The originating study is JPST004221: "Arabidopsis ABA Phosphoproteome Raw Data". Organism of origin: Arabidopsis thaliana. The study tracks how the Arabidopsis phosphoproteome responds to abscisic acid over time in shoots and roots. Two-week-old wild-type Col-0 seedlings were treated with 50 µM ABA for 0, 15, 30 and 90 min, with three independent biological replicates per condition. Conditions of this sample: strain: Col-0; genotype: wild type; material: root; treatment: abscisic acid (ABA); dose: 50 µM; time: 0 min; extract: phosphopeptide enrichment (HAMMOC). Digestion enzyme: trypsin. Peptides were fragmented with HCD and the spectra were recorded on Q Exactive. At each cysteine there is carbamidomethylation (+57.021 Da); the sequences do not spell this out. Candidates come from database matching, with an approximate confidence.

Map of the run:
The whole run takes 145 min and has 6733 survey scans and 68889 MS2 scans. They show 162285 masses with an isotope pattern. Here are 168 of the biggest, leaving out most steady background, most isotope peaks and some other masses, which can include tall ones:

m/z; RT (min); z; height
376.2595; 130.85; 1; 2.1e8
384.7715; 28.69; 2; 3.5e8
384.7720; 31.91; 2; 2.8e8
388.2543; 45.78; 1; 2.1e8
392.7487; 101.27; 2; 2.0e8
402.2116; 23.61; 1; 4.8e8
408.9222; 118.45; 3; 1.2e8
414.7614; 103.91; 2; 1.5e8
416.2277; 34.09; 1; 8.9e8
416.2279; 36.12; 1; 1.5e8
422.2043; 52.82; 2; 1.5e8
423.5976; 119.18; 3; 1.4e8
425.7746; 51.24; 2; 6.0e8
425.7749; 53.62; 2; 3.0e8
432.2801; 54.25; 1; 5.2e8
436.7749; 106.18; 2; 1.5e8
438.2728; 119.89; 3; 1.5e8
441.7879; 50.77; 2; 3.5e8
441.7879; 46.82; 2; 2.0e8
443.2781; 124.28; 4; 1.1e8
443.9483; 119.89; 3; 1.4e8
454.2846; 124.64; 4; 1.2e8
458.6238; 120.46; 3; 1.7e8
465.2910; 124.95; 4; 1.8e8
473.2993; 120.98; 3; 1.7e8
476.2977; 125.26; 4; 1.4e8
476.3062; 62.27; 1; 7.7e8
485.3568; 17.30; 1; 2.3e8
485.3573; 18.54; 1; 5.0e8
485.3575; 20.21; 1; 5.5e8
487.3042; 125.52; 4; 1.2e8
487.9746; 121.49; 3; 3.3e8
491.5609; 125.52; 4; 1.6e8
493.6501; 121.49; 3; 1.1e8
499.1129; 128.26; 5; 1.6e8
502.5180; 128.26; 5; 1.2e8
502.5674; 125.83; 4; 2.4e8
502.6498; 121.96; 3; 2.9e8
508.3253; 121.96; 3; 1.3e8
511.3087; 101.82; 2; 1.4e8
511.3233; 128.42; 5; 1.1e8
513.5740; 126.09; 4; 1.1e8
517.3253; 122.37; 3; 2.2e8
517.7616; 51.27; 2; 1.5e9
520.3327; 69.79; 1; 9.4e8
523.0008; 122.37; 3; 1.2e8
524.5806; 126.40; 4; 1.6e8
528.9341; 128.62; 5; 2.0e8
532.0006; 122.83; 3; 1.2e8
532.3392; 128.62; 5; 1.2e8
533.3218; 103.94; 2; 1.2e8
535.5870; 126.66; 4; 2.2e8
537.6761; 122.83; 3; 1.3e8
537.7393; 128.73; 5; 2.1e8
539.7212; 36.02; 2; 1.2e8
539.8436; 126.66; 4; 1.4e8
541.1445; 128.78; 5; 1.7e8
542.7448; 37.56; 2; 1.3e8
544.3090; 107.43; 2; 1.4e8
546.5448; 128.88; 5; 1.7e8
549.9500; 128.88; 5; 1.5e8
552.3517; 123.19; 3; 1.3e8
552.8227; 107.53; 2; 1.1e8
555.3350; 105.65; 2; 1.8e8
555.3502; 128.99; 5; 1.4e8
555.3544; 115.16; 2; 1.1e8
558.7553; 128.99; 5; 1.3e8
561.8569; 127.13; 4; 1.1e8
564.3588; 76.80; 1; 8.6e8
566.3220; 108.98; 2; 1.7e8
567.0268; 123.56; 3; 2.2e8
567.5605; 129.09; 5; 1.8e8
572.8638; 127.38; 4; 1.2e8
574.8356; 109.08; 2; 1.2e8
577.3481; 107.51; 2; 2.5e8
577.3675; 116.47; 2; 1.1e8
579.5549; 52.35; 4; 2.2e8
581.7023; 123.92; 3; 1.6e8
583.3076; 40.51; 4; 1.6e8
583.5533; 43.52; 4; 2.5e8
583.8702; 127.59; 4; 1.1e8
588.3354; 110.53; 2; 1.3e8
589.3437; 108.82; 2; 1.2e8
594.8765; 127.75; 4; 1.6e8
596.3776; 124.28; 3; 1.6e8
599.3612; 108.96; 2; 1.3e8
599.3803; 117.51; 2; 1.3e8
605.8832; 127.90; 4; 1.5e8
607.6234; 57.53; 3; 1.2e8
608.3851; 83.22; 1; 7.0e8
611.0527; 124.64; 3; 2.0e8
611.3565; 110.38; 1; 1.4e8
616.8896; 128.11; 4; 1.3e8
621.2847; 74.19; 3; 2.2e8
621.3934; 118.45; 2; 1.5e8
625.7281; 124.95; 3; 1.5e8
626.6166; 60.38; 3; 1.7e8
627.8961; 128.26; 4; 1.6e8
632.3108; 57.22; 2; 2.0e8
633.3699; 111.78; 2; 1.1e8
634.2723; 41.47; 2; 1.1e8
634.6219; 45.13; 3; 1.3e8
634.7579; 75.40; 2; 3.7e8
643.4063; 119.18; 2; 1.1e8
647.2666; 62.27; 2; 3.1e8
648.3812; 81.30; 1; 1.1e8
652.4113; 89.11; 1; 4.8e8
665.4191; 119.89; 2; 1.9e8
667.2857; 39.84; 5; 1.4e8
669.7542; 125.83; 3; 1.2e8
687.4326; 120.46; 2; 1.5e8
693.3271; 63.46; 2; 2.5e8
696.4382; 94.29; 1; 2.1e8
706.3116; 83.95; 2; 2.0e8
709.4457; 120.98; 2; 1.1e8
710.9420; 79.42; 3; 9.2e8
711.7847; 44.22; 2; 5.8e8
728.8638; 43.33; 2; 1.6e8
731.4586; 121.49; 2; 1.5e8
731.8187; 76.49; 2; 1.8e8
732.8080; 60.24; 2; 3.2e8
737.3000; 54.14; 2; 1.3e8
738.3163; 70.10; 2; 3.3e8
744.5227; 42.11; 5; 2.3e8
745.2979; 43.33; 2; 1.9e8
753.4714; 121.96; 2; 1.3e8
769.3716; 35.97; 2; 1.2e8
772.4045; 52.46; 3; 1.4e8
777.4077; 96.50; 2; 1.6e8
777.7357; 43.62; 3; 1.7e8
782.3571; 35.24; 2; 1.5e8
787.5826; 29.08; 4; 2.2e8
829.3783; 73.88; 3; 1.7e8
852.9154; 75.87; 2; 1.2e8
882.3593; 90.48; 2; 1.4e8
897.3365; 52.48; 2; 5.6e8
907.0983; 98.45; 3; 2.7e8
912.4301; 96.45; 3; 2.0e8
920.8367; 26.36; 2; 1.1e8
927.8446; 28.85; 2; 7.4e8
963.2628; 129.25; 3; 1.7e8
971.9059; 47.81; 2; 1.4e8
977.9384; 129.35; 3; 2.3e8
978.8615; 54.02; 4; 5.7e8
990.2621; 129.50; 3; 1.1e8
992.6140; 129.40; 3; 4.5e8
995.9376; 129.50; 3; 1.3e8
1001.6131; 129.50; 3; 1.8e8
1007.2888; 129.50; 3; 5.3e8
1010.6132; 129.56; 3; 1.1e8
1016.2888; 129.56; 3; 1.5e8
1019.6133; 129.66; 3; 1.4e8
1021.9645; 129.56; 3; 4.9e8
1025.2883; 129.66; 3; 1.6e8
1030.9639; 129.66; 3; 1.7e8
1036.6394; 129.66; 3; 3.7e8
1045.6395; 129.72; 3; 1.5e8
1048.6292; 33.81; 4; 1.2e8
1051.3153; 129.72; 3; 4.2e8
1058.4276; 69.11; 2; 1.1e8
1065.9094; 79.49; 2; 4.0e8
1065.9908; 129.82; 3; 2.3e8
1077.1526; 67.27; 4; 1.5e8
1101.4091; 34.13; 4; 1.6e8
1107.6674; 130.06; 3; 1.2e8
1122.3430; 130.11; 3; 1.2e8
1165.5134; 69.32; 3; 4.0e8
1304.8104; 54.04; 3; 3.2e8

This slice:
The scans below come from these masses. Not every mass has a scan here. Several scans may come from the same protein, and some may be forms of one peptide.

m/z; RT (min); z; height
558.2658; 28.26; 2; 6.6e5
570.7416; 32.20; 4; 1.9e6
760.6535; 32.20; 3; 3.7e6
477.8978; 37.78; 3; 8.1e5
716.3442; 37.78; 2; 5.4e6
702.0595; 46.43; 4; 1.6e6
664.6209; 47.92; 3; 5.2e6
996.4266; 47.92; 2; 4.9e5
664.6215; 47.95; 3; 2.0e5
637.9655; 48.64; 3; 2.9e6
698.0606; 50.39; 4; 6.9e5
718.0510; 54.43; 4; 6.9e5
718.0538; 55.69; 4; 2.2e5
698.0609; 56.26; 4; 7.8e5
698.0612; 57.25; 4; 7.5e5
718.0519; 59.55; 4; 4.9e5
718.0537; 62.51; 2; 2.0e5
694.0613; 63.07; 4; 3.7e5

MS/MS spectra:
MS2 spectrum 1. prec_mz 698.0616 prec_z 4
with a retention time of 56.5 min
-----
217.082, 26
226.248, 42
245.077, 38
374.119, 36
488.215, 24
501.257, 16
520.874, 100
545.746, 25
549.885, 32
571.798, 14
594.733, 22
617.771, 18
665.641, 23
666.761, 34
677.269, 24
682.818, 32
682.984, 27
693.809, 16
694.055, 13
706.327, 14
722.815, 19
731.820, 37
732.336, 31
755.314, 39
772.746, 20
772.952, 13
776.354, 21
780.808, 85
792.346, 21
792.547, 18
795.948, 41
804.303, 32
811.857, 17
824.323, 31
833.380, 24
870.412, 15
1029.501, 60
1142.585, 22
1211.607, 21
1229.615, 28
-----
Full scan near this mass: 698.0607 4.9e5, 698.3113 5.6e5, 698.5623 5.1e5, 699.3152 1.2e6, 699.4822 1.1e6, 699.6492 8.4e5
Best hit: TATSFHSTPVLSPMGSPPHSHSS[+79.9663]M[+15.9949]GR
Confidence: long shot, 35%
Other contenders: TATSFHSTPVLSPMGSPPHSHS[+79.9663]SM[+15.9949]GR [long shot, 35%]; TATSFHSTPVLSPMGSPPHS[+79.9663]HSSM[+15.9949]GR [long shot, 20%]
Source protein: Late embryogenesis abundant protein LEA-2 subgroup domain-containing protein (C24_LOCUS3711, A0A5S9WPI9)
Assigned peaks, taking the likeliest candidate:
  520.874 y14+++
  545.746 y10-H3PO4++
  549.885 y15+++
  571.798 b11++
  594.733 y10++
  617.771 y12-H3PO4++
  666.761 y12++
  693.809 precursor-NH3++++
  694.055 precursor-NH3++++ 13C
  731.820 y14-H3PO4++
  732.336 b7+
  780.808 y14++
  824.323 y15++
  833.380 b8+
  1029.501 b10+
  1142.585 b11+
  1211.607 b12-H2O+
  1229.615 b12+

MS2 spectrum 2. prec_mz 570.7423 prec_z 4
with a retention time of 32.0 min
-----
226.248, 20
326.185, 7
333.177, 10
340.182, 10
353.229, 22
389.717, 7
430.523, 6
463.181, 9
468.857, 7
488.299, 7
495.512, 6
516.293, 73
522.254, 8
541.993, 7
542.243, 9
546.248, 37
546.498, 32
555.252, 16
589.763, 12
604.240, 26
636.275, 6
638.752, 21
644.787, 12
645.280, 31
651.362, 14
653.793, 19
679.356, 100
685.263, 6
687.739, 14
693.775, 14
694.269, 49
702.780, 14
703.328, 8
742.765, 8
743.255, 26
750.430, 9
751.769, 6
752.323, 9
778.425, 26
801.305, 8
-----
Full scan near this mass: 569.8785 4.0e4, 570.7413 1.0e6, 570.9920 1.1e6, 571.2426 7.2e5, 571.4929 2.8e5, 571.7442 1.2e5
Best hit: RPVYYVQS[+79.9663]PSRDS[+79.9663]HDGEK
Confidence: toss-up, 55%
Other contenders: RPVYYVQS[+79.9663]PS[+79.9663]RDSHDGEK [long shot, 30%]
Source protein: Late embryogenesis abundant protein LEA-2 subgroup domain-containing protein (C24_LOCUS3711, A0A5S9WPI9)
Assigned peaks, taking the likeliest candidate:
  333.177 y3+
  340.182 b5++
  353.229 b3+
  389.717 b6++
  488.299 a4+
  516.293 b4+
  546.248 precursor-H3PO4++++
  546.498 precursor-H3PO4++++ 13C
  555.252 y10-H3PO4++
  604.240 y10++
  638.752 y11-H3PO4++
  651.362 a5+
  679.356 b5+
  687.739 y11++
  702.780 y12-H3PO4++
  742.765 y12-H2O++
  743.255 y12-NH3++
  750.430 a6+
  751.769 y12++
  778.425 b6+
  801.305 y13++

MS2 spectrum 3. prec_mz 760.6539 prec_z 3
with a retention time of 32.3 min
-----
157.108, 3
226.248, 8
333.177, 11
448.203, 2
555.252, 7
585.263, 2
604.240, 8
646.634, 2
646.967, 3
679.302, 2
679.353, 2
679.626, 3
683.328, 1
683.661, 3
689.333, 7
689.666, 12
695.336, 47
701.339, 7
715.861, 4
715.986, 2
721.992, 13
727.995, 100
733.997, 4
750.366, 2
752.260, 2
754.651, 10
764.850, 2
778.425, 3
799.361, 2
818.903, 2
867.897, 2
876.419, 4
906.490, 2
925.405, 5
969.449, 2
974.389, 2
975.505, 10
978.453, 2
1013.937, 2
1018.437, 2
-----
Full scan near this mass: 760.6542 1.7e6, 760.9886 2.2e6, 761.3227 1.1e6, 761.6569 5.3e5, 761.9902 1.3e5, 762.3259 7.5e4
Best hit: RPVYYVQS[+79.9663]PSRDS[+79.9663]HDGEK
Confidence: very likely, 90%
Other contenders: RPVYYVQS[+79.9663]PS[+79.9663]RDSHDGEK [long shot, 5%]
Source protein: Late embryogenesis abundant protein LEA-2 subgroup domain-containing protein (C24_LOCUS3711, A0A5S9WPI9)
Assigned peaks, taking the likeliest candidate:
  333.177 y3+
  448.203 y4+
  555.252 y10-H3PO4++
  585.263 y5+
  604.240 y10++
  679.353 b5+
  715.861 b12-H3PO4++
  727.995 precursor-H3PO4+++
  752.260 y6+
  754.651 precursor-H2O+++
  764.850 b12++
  778.425 b6+
  799.361 b13-H3PO4++
  867.897 b14-H3PO4++
  906.490 b7+
  925.405 y8-H3PO4+
  974.389 b15++
  975.505 b8-H3PO4+
  1018.437 b17-H3PO4++

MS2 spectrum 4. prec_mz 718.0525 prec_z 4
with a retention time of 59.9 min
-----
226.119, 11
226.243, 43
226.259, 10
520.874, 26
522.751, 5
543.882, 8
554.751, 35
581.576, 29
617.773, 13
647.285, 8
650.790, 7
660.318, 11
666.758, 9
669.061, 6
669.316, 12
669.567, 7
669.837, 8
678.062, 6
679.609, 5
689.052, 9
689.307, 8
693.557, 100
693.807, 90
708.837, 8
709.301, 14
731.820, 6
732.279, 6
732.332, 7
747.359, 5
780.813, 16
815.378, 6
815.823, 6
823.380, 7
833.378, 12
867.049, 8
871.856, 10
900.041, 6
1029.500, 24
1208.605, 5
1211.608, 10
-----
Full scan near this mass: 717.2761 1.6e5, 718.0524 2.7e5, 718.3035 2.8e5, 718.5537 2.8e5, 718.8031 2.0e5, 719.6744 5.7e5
Best hit: TATSFHSTPVLS[+79.9663]PMGS[+79.9663]PPHSHSSM[+15.9949]GR
Confidence: very likely, 85%
Other contenders: other [long shot, 15%]
Source protein: Late embryogenesis abundant protein LEA-2 subgroup domain-containing protein (C24_LOCUS3711, A0A5S9WPI9)
Assigned peaks:
  520.874 y14+++
  522.751 y10-CH4SO++
  554.751 y10++
  617.773 y12-H3PO4++
  666.758 y12++
  679.609 y18+++
  693.557 precursor-H3PO4++++
  693.807 precursor-H3PO4++++ 13C
  731.820 y14-H3PO4++
  732.279 y13++
  732.332 b7+
  780.813 y14++
  833.378 b8+
  871.856 y16-H3PO4++
  1029.500 b10+
  1211.608 b12-H3PO4+

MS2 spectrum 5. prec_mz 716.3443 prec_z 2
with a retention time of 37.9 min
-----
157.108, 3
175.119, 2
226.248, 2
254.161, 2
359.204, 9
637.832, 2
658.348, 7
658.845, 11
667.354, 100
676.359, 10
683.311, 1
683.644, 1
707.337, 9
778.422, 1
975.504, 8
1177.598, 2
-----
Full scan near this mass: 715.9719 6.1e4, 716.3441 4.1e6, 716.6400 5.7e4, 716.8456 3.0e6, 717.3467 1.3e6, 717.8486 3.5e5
Best hit: RPVYYVQS[+79.9663]PSR
Confidence: near certain, 99%
Source protein: Late embryogenesis abundant protein LEA-2 subgroup domain-containing protein (C24_LOCUS3711, A0A5S9WPI9)
Assigned peaks:
  157.108 y1-H2O+
  175.119 y1+
  254.161 b2+
  359.204 y3+
  667.354 precursor-H3PO4++
  707.337 precursor-H2O++
  778.422 b6+
  975.504 b8-H3PO4+
  1177.598 y10-H3PO4+

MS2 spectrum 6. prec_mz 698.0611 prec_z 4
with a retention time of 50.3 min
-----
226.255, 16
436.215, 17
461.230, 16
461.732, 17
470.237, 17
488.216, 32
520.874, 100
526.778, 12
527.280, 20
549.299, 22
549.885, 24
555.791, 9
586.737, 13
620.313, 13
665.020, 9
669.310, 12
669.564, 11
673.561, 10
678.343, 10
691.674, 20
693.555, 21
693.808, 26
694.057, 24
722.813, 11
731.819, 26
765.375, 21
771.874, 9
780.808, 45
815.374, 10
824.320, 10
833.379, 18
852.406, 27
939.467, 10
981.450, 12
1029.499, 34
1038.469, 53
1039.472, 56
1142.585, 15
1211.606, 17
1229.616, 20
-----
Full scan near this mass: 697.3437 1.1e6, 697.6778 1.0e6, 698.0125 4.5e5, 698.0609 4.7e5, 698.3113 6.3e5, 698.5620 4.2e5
Best hit: TATSFHSTPVLSPM[+15.9949]GSPPHSHSS[+79.9663]MGR
Confidence: long shot, 20%
Other contenders: TATSFHSTPVLSPM[+15.9949]GSPPHSHS[+79.9663]SMGR [long shot, 20%]; TATSFHSTPVLSPM[+15.9949]GSPPHS[+79.9663]HSSMGR [long shot, 10%]; other [toss-up, 50%]
Source protein: Late embryogenesis abundant protein LEA-2 subgroup domain-containing protein (C24_LOCUS3711, A0A5S9WPI9), if the peptide is right
Assigned peaks, taking the likeliest candidate:
  520.874 y14+++
  549.885 y15+++
  586.737 y10++
  673.561 precursor-H3PO4++++
  693.555 precursor-H2O++++
  693.808 precursor-NH3++++
  694.057 precursor-NH3++++ 13C
  731.819 y14-H3PO4++
  780.808 y14++
  815.374 b8-H2O+
  824.320 y15++
  833.379 b8+
  1029.499 b10+
  1142.585 b11+
  1211.606 b12-H2O+
  1229.616 b12+

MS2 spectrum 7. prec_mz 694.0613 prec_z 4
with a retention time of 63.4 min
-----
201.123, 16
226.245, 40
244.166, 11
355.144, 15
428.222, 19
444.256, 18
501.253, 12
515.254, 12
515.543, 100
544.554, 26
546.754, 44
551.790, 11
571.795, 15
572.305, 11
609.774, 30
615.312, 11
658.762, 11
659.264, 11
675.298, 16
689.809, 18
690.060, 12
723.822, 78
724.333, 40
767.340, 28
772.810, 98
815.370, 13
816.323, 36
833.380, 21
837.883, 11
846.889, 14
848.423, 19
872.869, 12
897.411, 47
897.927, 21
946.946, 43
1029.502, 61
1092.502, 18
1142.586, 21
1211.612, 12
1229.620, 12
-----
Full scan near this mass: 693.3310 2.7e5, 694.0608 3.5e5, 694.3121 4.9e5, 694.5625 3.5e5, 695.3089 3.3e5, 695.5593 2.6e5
Best hit: TATSFHSTPVLSPMGS[+79.9663]PPHSHSSMGR
Confidence: very likely, 90%
Source protein: Late embryogenesis abundant protein LEA-2 subgroup domain-containing protein (C24_LOCUS3711, A0A5S9WPI9)
Assigned peaks:
  201.123 int(LS)
  515.254 b10++
  515.543 y14+++
  544.554 y15+++
  546.754 y10++
  571.795 b11++
  609.774 y12-H3PO4++
  615.312 b12++
  658.762 y12++
  659.264 y12++ 13C
  675.298 y13-H3PO4++
  689.809 precursor-NH3++++
  690.060 precursor-NH3++++ 13C
  723.822 y14-H3PO4++
  767.340 y15-H3PO4++
  772.810 y14++
  815.370 b8-H2O+
  816.323 y15++
  833.380 b8+
  872.869 y16++
  1029.502 b10+
  1092.502 y10+
  1142.586 b11+
  1211.612 b12-H2O+
  1229.620 b12+

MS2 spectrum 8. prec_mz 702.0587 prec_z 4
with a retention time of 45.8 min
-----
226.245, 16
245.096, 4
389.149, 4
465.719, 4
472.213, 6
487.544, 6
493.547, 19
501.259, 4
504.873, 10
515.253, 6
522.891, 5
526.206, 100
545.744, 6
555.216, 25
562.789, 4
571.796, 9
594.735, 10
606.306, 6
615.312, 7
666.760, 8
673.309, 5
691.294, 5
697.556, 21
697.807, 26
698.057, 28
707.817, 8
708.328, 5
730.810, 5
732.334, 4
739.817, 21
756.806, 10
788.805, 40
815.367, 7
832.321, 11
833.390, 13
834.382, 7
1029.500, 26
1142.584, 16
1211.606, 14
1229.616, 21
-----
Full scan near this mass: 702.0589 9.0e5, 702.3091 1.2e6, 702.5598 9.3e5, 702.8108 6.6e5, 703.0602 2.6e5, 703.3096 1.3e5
Best hit: TATSFHSTPVLSPM[+15.9949]GSPPHSHSS[+79.9663]M[+15.9949]GR
Confidence: long shot, 35%
Other contenders: TATSFHSTPVLSPM[+15.9949]GSPPHSHS[+79.9663]SM[+15.9949]GR [long shot, 30%]; TATSFHSTPVLSPM[+15.9949]GSPPHS[+79.9663]HSSM[+15.9949]GR [long shot, 20%]
Source protein: Late embryogenesis abundant protein LEA-2 subgroup domain-containing protein (C24_LOCUS3711, A0A5S9WPI9)
Assigned peaks, taking the likeliest candidate:
  245.096 int(PM[+15.9949])
  389.149 int(SPM[+15.9949]G)
  465.719 b9++
  515.253 b10++
  526.206 y14+++
  545.744 y10-H3PO4++
  555.216 y15+++
  562.789 b11-H2O++
  571.796 b11++
  594.735 y10++
  606.306 b12-H2O++
  615.312 b12++
  666.760 y12++
  691.294 y13-H3PO4++
  697.556 precursor-H2O++++
  697.807 precursor-NH3++++
  698.057 precursor-NH3++++ 13C
  732.334 b7+
  739.817 y14-H3PO4++
  756.806 y14-CH4SO++
  788.805 y14++
  815.367 b8-H2O+
  832.321 y15++
  1029.500 b10+
  1142.584 b11+
  1211.606 b12-H2O+
  1229.616 b12+

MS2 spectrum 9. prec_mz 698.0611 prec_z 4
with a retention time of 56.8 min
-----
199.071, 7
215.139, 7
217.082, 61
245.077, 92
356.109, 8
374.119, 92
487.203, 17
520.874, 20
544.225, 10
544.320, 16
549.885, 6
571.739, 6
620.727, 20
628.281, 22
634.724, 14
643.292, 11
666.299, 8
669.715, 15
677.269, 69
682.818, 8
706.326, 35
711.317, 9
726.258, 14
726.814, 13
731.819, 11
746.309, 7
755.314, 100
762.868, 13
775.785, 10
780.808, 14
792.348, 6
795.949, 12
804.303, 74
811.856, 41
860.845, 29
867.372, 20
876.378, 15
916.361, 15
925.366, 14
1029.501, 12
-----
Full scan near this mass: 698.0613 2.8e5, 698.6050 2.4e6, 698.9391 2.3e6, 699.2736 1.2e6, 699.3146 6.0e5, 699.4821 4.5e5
Best hit: TATSFHSTPVLSPMGS[+79.9663]PPHSHSSM[+15.9949]GR
Confidence: long shot, 20%
Other contenders: TATSFHSTPVLSPM[+15.9949]GS[+79.9663]PPHSHSSMGR [long shot, 15%]; TATSFHSTPVLSPMGSPPHSHSS[+79.9663]M[+15.9949]GR [long shot, 10%]; TATSFHSTPVLSPMGSPPHSHS[+79.9663]SM[+15.9949]GR [long shot, 10%]; other [toss-up, 45%]
Source protein: Late embryogenesis abundant protein LEA-2 subgroup domain-containing protein (C24_LOCUS3711, A0A5S9WPI9), if the peptide is right
Assigned peaks, taking the likeliest candidate:
  520.874 y14+++
  549.885 y15+++
  731.819 y14-H3PO4++
  780.808 y14++
  1029.501 b10+

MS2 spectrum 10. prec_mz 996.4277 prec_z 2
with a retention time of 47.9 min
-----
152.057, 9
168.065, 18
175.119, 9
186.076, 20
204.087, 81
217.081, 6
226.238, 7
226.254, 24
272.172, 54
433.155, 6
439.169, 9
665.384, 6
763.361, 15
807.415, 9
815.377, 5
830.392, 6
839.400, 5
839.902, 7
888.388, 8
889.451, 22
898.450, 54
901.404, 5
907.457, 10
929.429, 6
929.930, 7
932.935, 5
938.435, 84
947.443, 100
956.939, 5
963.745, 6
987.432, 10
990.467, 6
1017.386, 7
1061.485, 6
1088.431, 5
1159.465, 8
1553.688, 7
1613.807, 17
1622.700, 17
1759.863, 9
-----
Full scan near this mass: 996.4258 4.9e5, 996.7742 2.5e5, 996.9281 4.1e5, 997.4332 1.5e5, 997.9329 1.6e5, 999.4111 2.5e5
Best hit: TDSEVTSLAASS[+79.9663]PARS[+79.9663]PR
Confidence: very likely, 90%
Other contenders: TDSEVTSLAAS[+79.9663]SPARS[+79.9663]PR [long shot, 10%]
Source protein: Late embryogenesis abundant protein LEA-2 subgroup domain-containing protein (C24_LOCUS3711, A0A5S9WPI9)
Assigned peaks, taking the likeliest candidate:
  175.119 y1+
  217.081 b2+
  272.172 y2+
  433.155 b4+
  439.169 y3+
  665.384 y6-H3PO4+
  763.361 y6+
  815.377 b8-H2O+
  839.400 y16-H3PO4++
  839.902 y16-H3PO4++ 13C
  888.388 y16++
  947.443 precursor-H3PO4++
  987.432 precursor-H2O++
  1017.386 y8+
  1061.485 y10-H3PO4+
  1088.431 y9+
  1159.465 y10+
  1553.688 b15+
  1622.700 b16-H3PO4+

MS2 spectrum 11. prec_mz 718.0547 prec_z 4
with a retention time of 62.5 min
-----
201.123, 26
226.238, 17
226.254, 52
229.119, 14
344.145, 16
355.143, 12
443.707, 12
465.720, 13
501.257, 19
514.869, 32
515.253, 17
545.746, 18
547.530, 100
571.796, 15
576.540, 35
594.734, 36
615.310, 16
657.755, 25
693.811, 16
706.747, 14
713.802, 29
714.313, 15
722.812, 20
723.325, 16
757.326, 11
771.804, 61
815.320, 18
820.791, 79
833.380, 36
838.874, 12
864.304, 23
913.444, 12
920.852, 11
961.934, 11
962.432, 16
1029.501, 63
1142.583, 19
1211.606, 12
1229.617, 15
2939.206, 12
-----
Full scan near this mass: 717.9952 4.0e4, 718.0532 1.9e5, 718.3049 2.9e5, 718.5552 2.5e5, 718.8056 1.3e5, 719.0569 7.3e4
Best hit: TATSFHSTPVLSPMGS[+79.9663]PPHSHS[+79.9663]SM[+15.9949]GR
Confidence: long shot, 35%
Other contenders: TATSFHSTPVLSPMGS[+79.9663]PPHSHSS[+79.9663]M[+15.9949]GR [long shot, 35%]; TATSFHSTPVLSPMGS[+79.9663]PPHS[+79.9663]HSSM[+15.9949]GR [long shot, 20%]
Source protein: Late embryogenesis abundant protein LEA-2 subgroup domain-containing protein (C24_LOCUS3711, A0A5S9WPI9)
Assigned peaks, taking the likeliest candidate:
  201.123 int(LS)
  465.720 b9++
  515.253 b10++
  545.746 y10-H3PO4++
  547.530 y14+++
  571.796 b11++
  576.540 y15+++
  594.734 y10++
  615.310 b12++
  657.755 y12-H3PO4++
  706.747 y12++
  714.313 b7-H2O+
  771.804 y14-H3PO4++
  815.320 y15-H3PO4++
  820.791 y14++
  833.380 b8+
  864.304 y15++
  920.852 y16++
  1029.501 b10+
  1142.583 b11+
  1211.606 b12-H2O+
  1229.617 b12+

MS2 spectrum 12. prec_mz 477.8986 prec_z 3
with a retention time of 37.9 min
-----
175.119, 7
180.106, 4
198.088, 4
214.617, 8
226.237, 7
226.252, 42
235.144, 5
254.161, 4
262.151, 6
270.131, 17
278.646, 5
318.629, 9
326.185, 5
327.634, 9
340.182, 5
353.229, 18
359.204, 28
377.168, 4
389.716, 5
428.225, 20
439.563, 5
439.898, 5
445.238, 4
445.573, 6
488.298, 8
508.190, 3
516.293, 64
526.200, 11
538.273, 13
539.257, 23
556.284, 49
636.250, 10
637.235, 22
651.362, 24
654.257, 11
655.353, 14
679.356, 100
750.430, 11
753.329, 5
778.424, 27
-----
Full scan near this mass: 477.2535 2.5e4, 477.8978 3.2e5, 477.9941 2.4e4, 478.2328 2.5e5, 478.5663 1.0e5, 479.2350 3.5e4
Same neutral mass as scan 5, in a different charge state and at about the same time. Shared peaks include scan 5's b2+, b6+, y1+ and y3+.
Best hit: RPVYYVQS[+79.9663]PSR
Confidence: near certain, 98%
Source protein: Late embryogenesis abundant protein LEA-2 subgroup domain-containing protein (C24_LOCUS3711, A0A5S9WPI9)
Assigned peaks:
  175.119 y1+
  180.106 y3++
  214.617 y4-H3PO4++
  254.161 b2+
  262.151 y2+
  278.646 y5-H3PO4++
  318.629 y5-H2O++
  327.634 y5++
  340.182 b5++
  353.229 b3+
  359.204 y3+
  377.168 y6++
  389.716 b6++
  428.225 y4-H3PO4+
  445.238 precursor-H3PO4+++
  445.573 precursor-H3PO4+++ 13C
  488.298 a4+
  508.190 y4-H2O+
  516.293 b4+
  526.200 y4+
  556.284 y5-H3PO4+
  636.250 y5-H2O+
  637.235 y5-NH3+
  651.362 a5+
  654.257 y5+
  655.353 y6-H3PO4+
  679.356 b5+
  750.430 a6+
  753.329 y6+
  778.424 b6+

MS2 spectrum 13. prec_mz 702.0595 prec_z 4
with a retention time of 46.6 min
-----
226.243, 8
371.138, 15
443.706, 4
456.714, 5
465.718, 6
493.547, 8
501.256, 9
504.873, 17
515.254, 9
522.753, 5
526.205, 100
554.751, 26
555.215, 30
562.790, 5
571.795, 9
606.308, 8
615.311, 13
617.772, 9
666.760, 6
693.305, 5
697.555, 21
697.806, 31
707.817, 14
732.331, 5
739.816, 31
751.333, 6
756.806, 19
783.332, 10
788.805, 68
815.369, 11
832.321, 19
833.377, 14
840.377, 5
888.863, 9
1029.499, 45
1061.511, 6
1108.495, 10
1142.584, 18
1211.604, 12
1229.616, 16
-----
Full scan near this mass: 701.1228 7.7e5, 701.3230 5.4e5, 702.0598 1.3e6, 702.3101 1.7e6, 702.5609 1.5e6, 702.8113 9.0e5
Compared with scan 4, this peptide measures about 63.97 Da lighter. Shared peaks include scan 4's b7+, b8+, b10+, y10++ and y12++.
Best hit: TATSFHSTPVLSPM[+15.9949]GS[+79.9663]PPHSHSSM[+15.9949]GR
Confidence: very likely, 90%
Source protein: Late embryogenesis abundant protein LEA-2 subgroup domain-containing protein (C24_LOCUS3711, A0A5S9WPI9)
Assigned peaks:
  456.714 b9-H2O++
  465.718 b9++
  515.254 b10++
  522.753 y10-CH4SO++
  526.205 y14+++
  554.751 y10++
  555.215 y15+++
  562.790 b11-H2O++
  571.795 b11++
  606.308 b12-H2O++
  615.311 b12++
  617.772 y12-H3PO4++
  666.760 y12++
  697.555 precursor-H2O++++
  697.806 precursor-NH3++++
  732.331 b7+
  739.816 y14-H3PO4++
  756.806 y14-CH4SO++
  783.332 y15-H3PO4++
  788.805 y14++
  815.369 b8-H2O+
  832.321 y15++
  833.377 b8+
  888.863 y16++
  1029.499 b10+
  1108.495 y10+
  1142.584 b11+
  1211.604 b12-H2O+
  1229.616 b12+

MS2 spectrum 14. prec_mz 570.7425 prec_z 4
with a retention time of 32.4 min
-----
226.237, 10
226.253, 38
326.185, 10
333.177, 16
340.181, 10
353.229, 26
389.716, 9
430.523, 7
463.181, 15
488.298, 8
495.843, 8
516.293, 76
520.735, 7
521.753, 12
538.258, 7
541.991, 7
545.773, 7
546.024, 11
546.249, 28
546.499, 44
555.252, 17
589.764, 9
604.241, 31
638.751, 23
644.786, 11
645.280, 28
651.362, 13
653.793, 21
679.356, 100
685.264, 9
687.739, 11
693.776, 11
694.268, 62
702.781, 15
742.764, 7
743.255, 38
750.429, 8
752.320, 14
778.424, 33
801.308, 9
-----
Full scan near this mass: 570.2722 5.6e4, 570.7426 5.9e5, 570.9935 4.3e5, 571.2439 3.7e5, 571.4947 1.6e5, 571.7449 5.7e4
The same neutral mass as scan 3, in a different charge state and at about the same time. Shared peaks include that scan's b5+, b6+, y3+ and y10++.
Best hit: RPVYYVQS[+79.9663]PSRDS[+79.9663]HDGEK
Confidence: toss-up, 55%
Other contenders: RPVYYVQS[+79.9663]PS[+79.9663]RDSHDGEK [long shot, 30%]
Source protein: Late embryogenesis abundant protein LEA-2 subgroup domain-containing protein (C24_LOCUS3711, A0A5S9WPI9)
Assigned peaks, taking the likeliest candidate:
  333.177 y3+
  340.181 b5++
  353.229 b3+
  389.716 b6++
  488.298 a4+
  516.293 b4+
  546.249 precursor-H3PO4++++
  546.499 precursor-H3PO4++++ 13C
  555.252 y10-H3PO4++
  604.241 y10++
  638.751 y11-H3PO4++
  651.362 a5+
  679.356 b5+
  687.739 y11++
  702.781 y12-H3PO4++
  742.764 y12-H2O++
  743.255 y12-NH3++
  750.429 a6+
  752.320 y13-H3PO4++
  778.424 b6+
  801.308 y13++

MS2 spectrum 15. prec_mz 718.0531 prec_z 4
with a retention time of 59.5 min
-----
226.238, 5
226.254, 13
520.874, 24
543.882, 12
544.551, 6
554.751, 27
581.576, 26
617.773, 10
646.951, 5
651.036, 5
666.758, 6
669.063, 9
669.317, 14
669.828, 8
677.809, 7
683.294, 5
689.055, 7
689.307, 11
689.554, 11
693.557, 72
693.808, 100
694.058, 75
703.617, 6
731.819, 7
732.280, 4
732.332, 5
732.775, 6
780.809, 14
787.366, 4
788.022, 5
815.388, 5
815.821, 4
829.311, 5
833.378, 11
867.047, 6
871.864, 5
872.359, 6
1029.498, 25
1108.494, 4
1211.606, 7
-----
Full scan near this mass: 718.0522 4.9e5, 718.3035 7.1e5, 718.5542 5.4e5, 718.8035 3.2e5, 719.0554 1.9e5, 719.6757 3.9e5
Same precursor as scan 4 and at about the same time. Recurring here: scan 4's b7+, b8+, b10+, y10++, y12++, y13++, y14++ and y14+++.
Best hit: TATSFHSTPVLS[+79.9663]PMGS[+79.9663]PPHSHSSM[+15.9949]GR
Confidence: very likely, 90%
Source protein: Late embryogenesis abundant protein LEA-2 subgroup domain-containing protein (C24_LOCUS3711, A0A5S9WPI9)
Assigned peaks:
  520.874 y14+++
  554.751 y10++
  617.773 y12-H3PO4++
  666.758 y12++
  683.294 y13-H3PO4++
  693.557 precursor-H3PO4++++
  693.808 precursor-H3PO4++++ 13C
  694.058 precursor-H3PO4++++ 13C2
  731.819 y14-H3PO4++
  732.280 y13++
  732.332 b7+
  780.809 y14++
  833.378 b8+
  871.864 y16-H3PO4++
  872.359 y16-H3PO4++ 13C
  1029.498 b10+
  1108.494 y10+
  1211.606 b12-H3PO4+

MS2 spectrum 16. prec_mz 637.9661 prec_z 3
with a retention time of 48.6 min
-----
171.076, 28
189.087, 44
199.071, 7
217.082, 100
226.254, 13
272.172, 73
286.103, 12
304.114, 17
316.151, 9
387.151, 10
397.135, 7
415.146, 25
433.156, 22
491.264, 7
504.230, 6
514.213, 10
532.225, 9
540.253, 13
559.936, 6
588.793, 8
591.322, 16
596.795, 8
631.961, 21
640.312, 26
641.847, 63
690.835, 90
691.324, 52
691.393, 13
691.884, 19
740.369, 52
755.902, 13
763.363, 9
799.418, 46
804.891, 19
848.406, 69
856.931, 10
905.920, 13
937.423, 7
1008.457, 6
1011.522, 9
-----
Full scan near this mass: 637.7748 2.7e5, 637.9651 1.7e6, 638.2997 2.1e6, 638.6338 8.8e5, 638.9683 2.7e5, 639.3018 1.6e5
Against scan 10, this peptide measures about 79.96 Da lighter. Shared peaks include that scan's b2+, b4+, y2+ and y6+. Shifted by that mass, divided by the ion's charge: that scan's y8+ to 937.423, y9+ to 1008.457, y16++ to 848.406.
Best hit: TDSEVTSLAASSPARS[+79.9663]PR
Confidence: very likely, 95%
Source protein: Late embryogenesis abundant protein LEA-2 subgroup domain-containing protein (C24_LOCUS3711, A0A5S9WPI9)
Assigned peaks:
  189.087 a2+
  199.071 b2-H2O+
  217.082 b2+
  272.172 y2+
  286.103 b3-H2O+
  304.114 b3+
  316.151 int(SEV)
  415.146 b4-H2O+
  433.156 b4+
  491.264 y10-H3PO4++
  504.230 a5+
  514.213 b5-H2O+
  532.225 b5+
  540.253 y10++
  591.322 y12-H3PO4++
  596.795 y11++
  631.961 precursor-H2O+++
  640.312 y12++
  641.847 y13-H3PO4++
  690.835 y13++
  740.369 y14++
  755.902 y15-H3PO4++
  763.363 y6+
  799.418 y16-H3PO4++
  804.891 y15++
  848.406 y16++
  856.931 y17-H3PO4++
  905.920 y17++
  937.423 y8+
  1008.457 y9+

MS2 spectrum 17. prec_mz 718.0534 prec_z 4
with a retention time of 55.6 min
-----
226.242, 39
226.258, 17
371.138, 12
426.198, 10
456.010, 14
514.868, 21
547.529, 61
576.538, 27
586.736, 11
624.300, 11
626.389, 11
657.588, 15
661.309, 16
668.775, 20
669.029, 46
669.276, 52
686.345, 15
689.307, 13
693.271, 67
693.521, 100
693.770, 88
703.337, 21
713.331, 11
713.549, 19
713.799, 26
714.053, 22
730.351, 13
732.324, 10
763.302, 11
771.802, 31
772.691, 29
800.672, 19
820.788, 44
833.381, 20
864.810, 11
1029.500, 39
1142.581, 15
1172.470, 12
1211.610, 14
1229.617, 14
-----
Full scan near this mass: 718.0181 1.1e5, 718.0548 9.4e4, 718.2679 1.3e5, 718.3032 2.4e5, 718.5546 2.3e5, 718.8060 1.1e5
Best hit: TATSFHSTPVLSPM[+15.9949]GS[+79.9663]PPHSHS[+79.9663]SMGR
Confidence: long shot, 25%
Other contenders: TATSFHSTPVLSPM[+15.9949]GS[+79.9663]PPHSHSS[+79.9663]MGR [long shot, 25%]; TATSFHSTPVLSPM[+15.9949]GS[+79.9663]PPHS[+79.9663]HSSMGR [long shot, 10%]; other [toss-up, 40%]
Source protein: Late embryogenesis abundant protein LEA-2 subgroup domain-containing protein (C24_LOCUS3711, A0A5S9WPI9), if the peptide is right
Assigned peaks, taking the likeliest candidate:
  547.529 y14+++
  576.538 y15+++
  586.736 y10++
  713.549 precursor-H2O++++
  713.799 precursor-NH3++++
  714.053 precursor-NH3++++ 13C
  732.324 b7+
  771.802 y14-H3PO4++
  820.788 y14++
  833.381 b8+
  1029.500 b10+
  1142.581 b11+
  1172.470 y10+
  1211.610 b12-H2O+
  1229.617 b12+

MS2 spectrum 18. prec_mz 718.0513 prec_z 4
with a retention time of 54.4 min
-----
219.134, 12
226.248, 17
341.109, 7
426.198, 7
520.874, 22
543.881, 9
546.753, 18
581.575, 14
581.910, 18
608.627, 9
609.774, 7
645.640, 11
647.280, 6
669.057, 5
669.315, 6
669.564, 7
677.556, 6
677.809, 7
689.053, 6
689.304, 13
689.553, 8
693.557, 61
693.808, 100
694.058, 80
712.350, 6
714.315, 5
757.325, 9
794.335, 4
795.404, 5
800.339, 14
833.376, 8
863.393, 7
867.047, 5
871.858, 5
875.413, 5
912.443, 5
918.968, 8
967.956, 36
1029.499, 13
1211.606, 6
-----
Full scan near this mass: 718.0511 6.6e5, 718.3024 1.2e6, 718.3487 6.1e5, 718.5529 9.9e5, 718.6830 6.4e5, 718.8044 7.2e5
Same precursor as scan 4, but 5 min earlier. A modification may sit on another residue here, which would move the fragments between the two sites. Recurring here: scan 4's b8+, b10+ and y14+++.
Best hit: TATSFHSTPVLS[+79.9663]PM[+15.9949]GS[+79.9663]PPHSHSSMGR
Confidence: toss-up, 55%
Other contenders: other [toss-up, 45%]
Source protein: Late embryogenesis abundant protein LEA-2 subgroup domain-containing protein (C24_LOCUS3711, A0A5S9WPI9), if the peptide is right
Assigned peaks:
  520.874 y14+++
  546.753 y10++
  609.774 y12-H3PO4++
  693.557 precursor-H3PO4++++
  693.808 precursor-H3PO4++++ 13C
  694.058 precursor-H3PO4++++ 13C2
  714.315 b7-H2O+
  833.376 b8+
  871.858 y16-H3PO4++
  1029.499 b10+
  1211.606 b12-H3PO4+

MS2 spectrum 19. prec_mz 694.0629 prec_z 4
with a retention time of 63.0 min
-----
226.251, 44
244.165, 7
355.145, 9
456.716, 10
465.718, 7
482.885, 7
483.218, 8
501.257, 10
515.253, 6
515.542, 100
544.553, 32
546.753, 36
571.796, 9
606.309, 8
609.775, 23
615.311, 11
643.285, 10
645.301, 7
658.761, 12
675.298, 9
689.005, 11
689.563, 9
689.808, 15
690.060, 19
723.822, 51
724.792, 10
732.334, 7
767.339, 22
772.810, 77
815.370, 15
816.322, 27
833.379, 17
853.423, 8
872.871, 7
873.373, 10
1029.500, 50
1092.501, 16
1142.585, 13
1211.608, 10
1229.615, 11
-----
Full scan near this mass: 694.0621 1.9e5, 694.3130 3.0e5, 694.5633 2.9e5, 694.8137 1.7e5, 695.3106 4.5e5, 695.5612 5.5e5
Same precursor as scan 7 and at about the same time. The peaks in common include that scan's y10+, y10++, y12++, y14++, y14+++, y15++, y15+++ and y16++.
Best hit: TATSFHSTPVLSPMGS[+79.9663]PPHSHSSMGR
Confidence: very likely, 90%
Source protein: Late embryogenesis abundant protein LEA-2 subgroup domain-containing protein (C24_LOCUS3711, A0A5S9WPI9)
Assigned peaks:
  456.716 b9-H2O++
  465.718 b9++
  515.253 b10++
  515.542 y14+++
  544.553 y15+++
  546.753 y10++
  571.796 b11++
  606.309 b12-H2O++
  609.775 y12-H3PO4++
  615.311 b12++
  645.301 b6+
  658.761 y12++
  675.298 y13-H3PO4++
  689.563 precursor-H2O++++
  689.808 precursor-NH3++++
  690.060 precursor-NH3++++ 13C
  723.822 y14-H3PO4++
  732.334 b7+
  767.339 y15-H3PO4++
  772.810 y14++
  815.370 b8-H2O+
  816.322 y15++
  833.379 b8+
  872.871 y16++
  873.373 y16++ 13C
  1029.500 b10+
  1092.501 y10+
  1142.585 b11+
  1211.608 b12-H2O+
  1229.615 b12+

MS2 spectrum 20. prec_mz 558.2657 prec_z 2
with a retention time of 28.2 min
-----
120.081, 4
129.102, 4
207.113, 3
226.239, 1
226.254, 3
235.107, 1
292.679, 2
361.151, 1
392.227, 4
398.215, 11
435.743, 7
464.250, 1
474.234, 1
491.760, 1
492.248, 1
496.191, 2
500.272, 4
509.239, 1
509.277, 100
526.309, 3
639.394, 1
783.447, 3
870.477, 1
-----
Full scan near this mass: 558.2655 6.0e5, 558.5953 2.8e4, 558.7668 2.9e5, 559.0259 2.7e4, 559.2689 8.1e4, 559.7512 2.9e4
Best hit: FSGSLKPGS[+79.9663]R
Confidence: near certain, 99%
Source protein: Late embryogenesis abundant protein LEA-2 subgroup domain-containing protein (C24_LOCUS3711, A0A5S9WPI9)
Assigned peaks:
  120.081 imm. F
  207.113 a2+
  235.107 b2+
  361.151 b4-H2O+
  392.227 y8-H3PO4++
  398.215 y4-H3PO4+
  435.743 y9-H3PO4++
  464.250 a5+
  474.234 b5-H2O+
  492.248 b5+
  496.191 y4+
  509.277 precursor-H3PO4++
  526.309 y5-H3PO4+
  639.394 y6-H3PO4+
  783.447 y8-H3PO4+
  870.477 y9-H3PO4+

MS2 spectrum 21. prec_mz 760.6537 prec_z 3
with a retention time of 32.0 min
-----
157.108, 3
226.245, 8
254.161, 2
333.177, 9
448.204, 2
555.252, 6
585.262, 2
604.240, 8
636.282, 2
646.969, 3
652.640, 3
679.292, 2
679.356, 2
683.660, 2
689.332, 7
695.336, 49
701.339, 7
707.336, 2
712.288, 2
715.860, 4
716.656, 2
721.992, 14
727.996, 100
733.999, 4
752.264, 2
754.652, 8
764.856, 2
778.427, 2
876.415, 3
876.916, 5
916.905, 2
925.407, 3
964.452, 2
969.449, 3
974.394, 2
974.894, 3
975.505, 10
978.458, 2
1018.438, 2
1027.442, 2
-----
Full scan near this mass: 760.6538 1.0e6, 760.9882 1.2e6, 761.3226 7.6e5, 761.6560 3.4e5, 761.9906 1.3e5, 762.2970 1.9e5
Same precursor as scan 3 and at about the same time. Shared peaks include scan 3's b6+, b12++, b15++, y3+, y4+, y5+, y6+ and y10++.
Best hit: RPVYYVQS[+79.9663]PSRDS[+79.9663]HDGEK
Confidence: very likely, 95%
Source protein: Late embryogenesis abundant protein LEA-2 subgroup domain-containing protein (C24_LOCUS3711, A0A5S9WPI9)
Assigned peaks:
  254.161 b2+
  333.177 y3+
  448.204 y4+
  555.252 y10-H3PO4++
  585.262 y5+
  604.240 y10++
  679.356 b5+
  707.336 b11++
  715.860 b12-H3PO4++
  727.996 precursor-H3PO4+++
  752.264 y6+
  754.652 precursor-H2O+++
  764.856 b12++
  778.427 b6+
  925.407 y8-H3PO4+
  974.394 b15++
  974.894 b15++ 13C
  975.505 b8-H3PO4+
  1018.438 b17-H3PO4++

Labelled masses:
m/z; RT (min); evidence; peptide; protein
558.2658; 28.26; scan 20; FSGSLKPGS[+79.9663]R; Late embryogenesis abundant protein LEA-2 subgroup domain-containing protein (A0A5S9WPI9)
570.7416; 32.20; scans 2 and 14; RPVYYVQS[+79.9663]PSRDS[+79.9663]HDGEK (site uncertain); Late embryogenesis abundant protein LEA-2 subgroup domain-containing protein (A0A5S9WPI9)
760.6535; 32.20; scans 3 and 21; RPVYYVQS[+79.9663]PSRDS[+79.9663]HDGEK; Late embryogenesis abundant protein LEA-2 subgroup domain-containing protein (A0A5S9WPI9)
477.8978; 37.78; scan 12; RPVYYVQS[+79.9663]PSR; Late embryogenesis abundant protein LEA-2 subgroup domain-containing protein (A0A5S9WPI9)
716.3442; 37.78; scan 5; RPVYYVQS[+79.9663]PSR; Late embryogenesis abundant protein LEA-2 subgroup domain-containing protein (A0A5S9WPI9)
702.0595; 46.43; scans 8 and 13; TATSFHSTPVLSPM[+15.9949]GS[+79.9663]PPHSHSSM[+15.9949]GR; Late embryogenesis abundant protein LEA-2 subgroup domain-containing protein (A0A5S9WPI9)
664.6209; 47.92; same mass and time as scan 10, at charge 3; TDSEVTSLAASS[+79.9663]PARS[+79.9663]PR (site uncertain); Late embryogenesis abundant protein LEA-2 subgroup domain-containing protein (A0A5S9WPI9)
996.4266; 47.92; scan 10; TDSEVTSLAASS[+79.9663]PARS[+79.9663]PR (site uncertain); Late embryogenesis abundant protein LEA-2 subgroup domain-containing protein (A0A5S9WPI9)
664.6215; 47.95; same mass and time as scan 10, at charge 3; TDSEVTSLAASS[+79.9663]PARS[+79.9663]PR (site uncertain); Late embryogenesis abundant protein LEA-2 subgroup domain-containing protein (A0A5S9WPI9)
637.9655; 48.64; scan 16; TDSEVTSLAASSPARS[+79.9663]PR; Late embryogenesis abundant protein LEA-2 subgroup domain-containing protein (A0A5S9WPI9)
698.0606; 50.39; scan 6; TATSFHSTPVLSPM[+15.9949]GSPPHSHSS[+79.9663]MGR (only a guess); Late embryogenesis abundant protein LEA-2 subgroup domain-containing protein (A0A5S9WPI9), if the peptide is right
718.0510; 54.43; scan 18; TATSFHSTPVLS[+79.9663]PM[+15.9949]GS[+79.9663]PPHSHSSMGR (uncertain); Late embryogenesis abundant protein LEA-2 subgroup domain-containing protein (A0A5S9WPI9), if the peptide is right
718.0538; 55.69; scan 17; TATSFHSTPVLSPM[+15.9949]GS[+79.9663]PPHSHS[+79.9663]SMGR (only a guess); Late embryogenesis abundant protein LEA-2 subgroup domain-containing protein (A0A5S9WPI9), if the peptide is right
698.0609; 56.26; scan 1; TATSFHSTPVLSPMGSPPHSHSS[+79.9663]M[+15.9949]GR (site uncertain); Late embryogenesis abundant protein LEA-2 subgroup domain-containing protein (A0A5S9WPI9)
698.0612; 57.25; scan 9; TATSFHSTPVLSPMGS[+79.9663]PPHSHSSM[+15.9949]GR (only a guess); Late embryogenesis abundant protein LEA-2 subgroup domain-containing protein (A0A5S9WPI9), if the peptide is right
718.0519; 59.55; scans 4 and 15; TATSFHSTPVLS[+79.9663]PMGS[+79.9663]PPHSHSSM[+15.9949]GR; Late embryogenesis abundant protein LEA-2 subgroup domain-containing protein (A0A5S9WPI9)
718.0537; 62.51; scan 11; TATSFHSTPVLSPMGS[+79.9663]PPHSHS[+79.9663]SM[+15.9949]GR (site uncertain); Late embryogenesis abundant protein LEA-2 subgroup domain-containing protein (A0A5S9WPI9)
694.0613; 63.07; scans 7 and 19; TATSFHSTPVLSPMGS[+79.9663]PPHSHSSMGR; Late embryogenesis abundant protein LEA-2 subgroup domain-containing protein (A0A5S9WPI9)

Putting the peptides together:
- Scans 1, 2, 3, 4, 5, 7, 8, 10, 11, 12, 13, 14, 15, 16, 19, 20 and 21: 5 peptides of Late embryogenesis abundant protein LEA-2 subgroup domain-containing protein (C24_LOCUS3711, A0A5S9WPI9). These scans cover residues 5-66 and 76-85 of its 342 residues. Scans 6, 9, 17 and 18 may belong here too.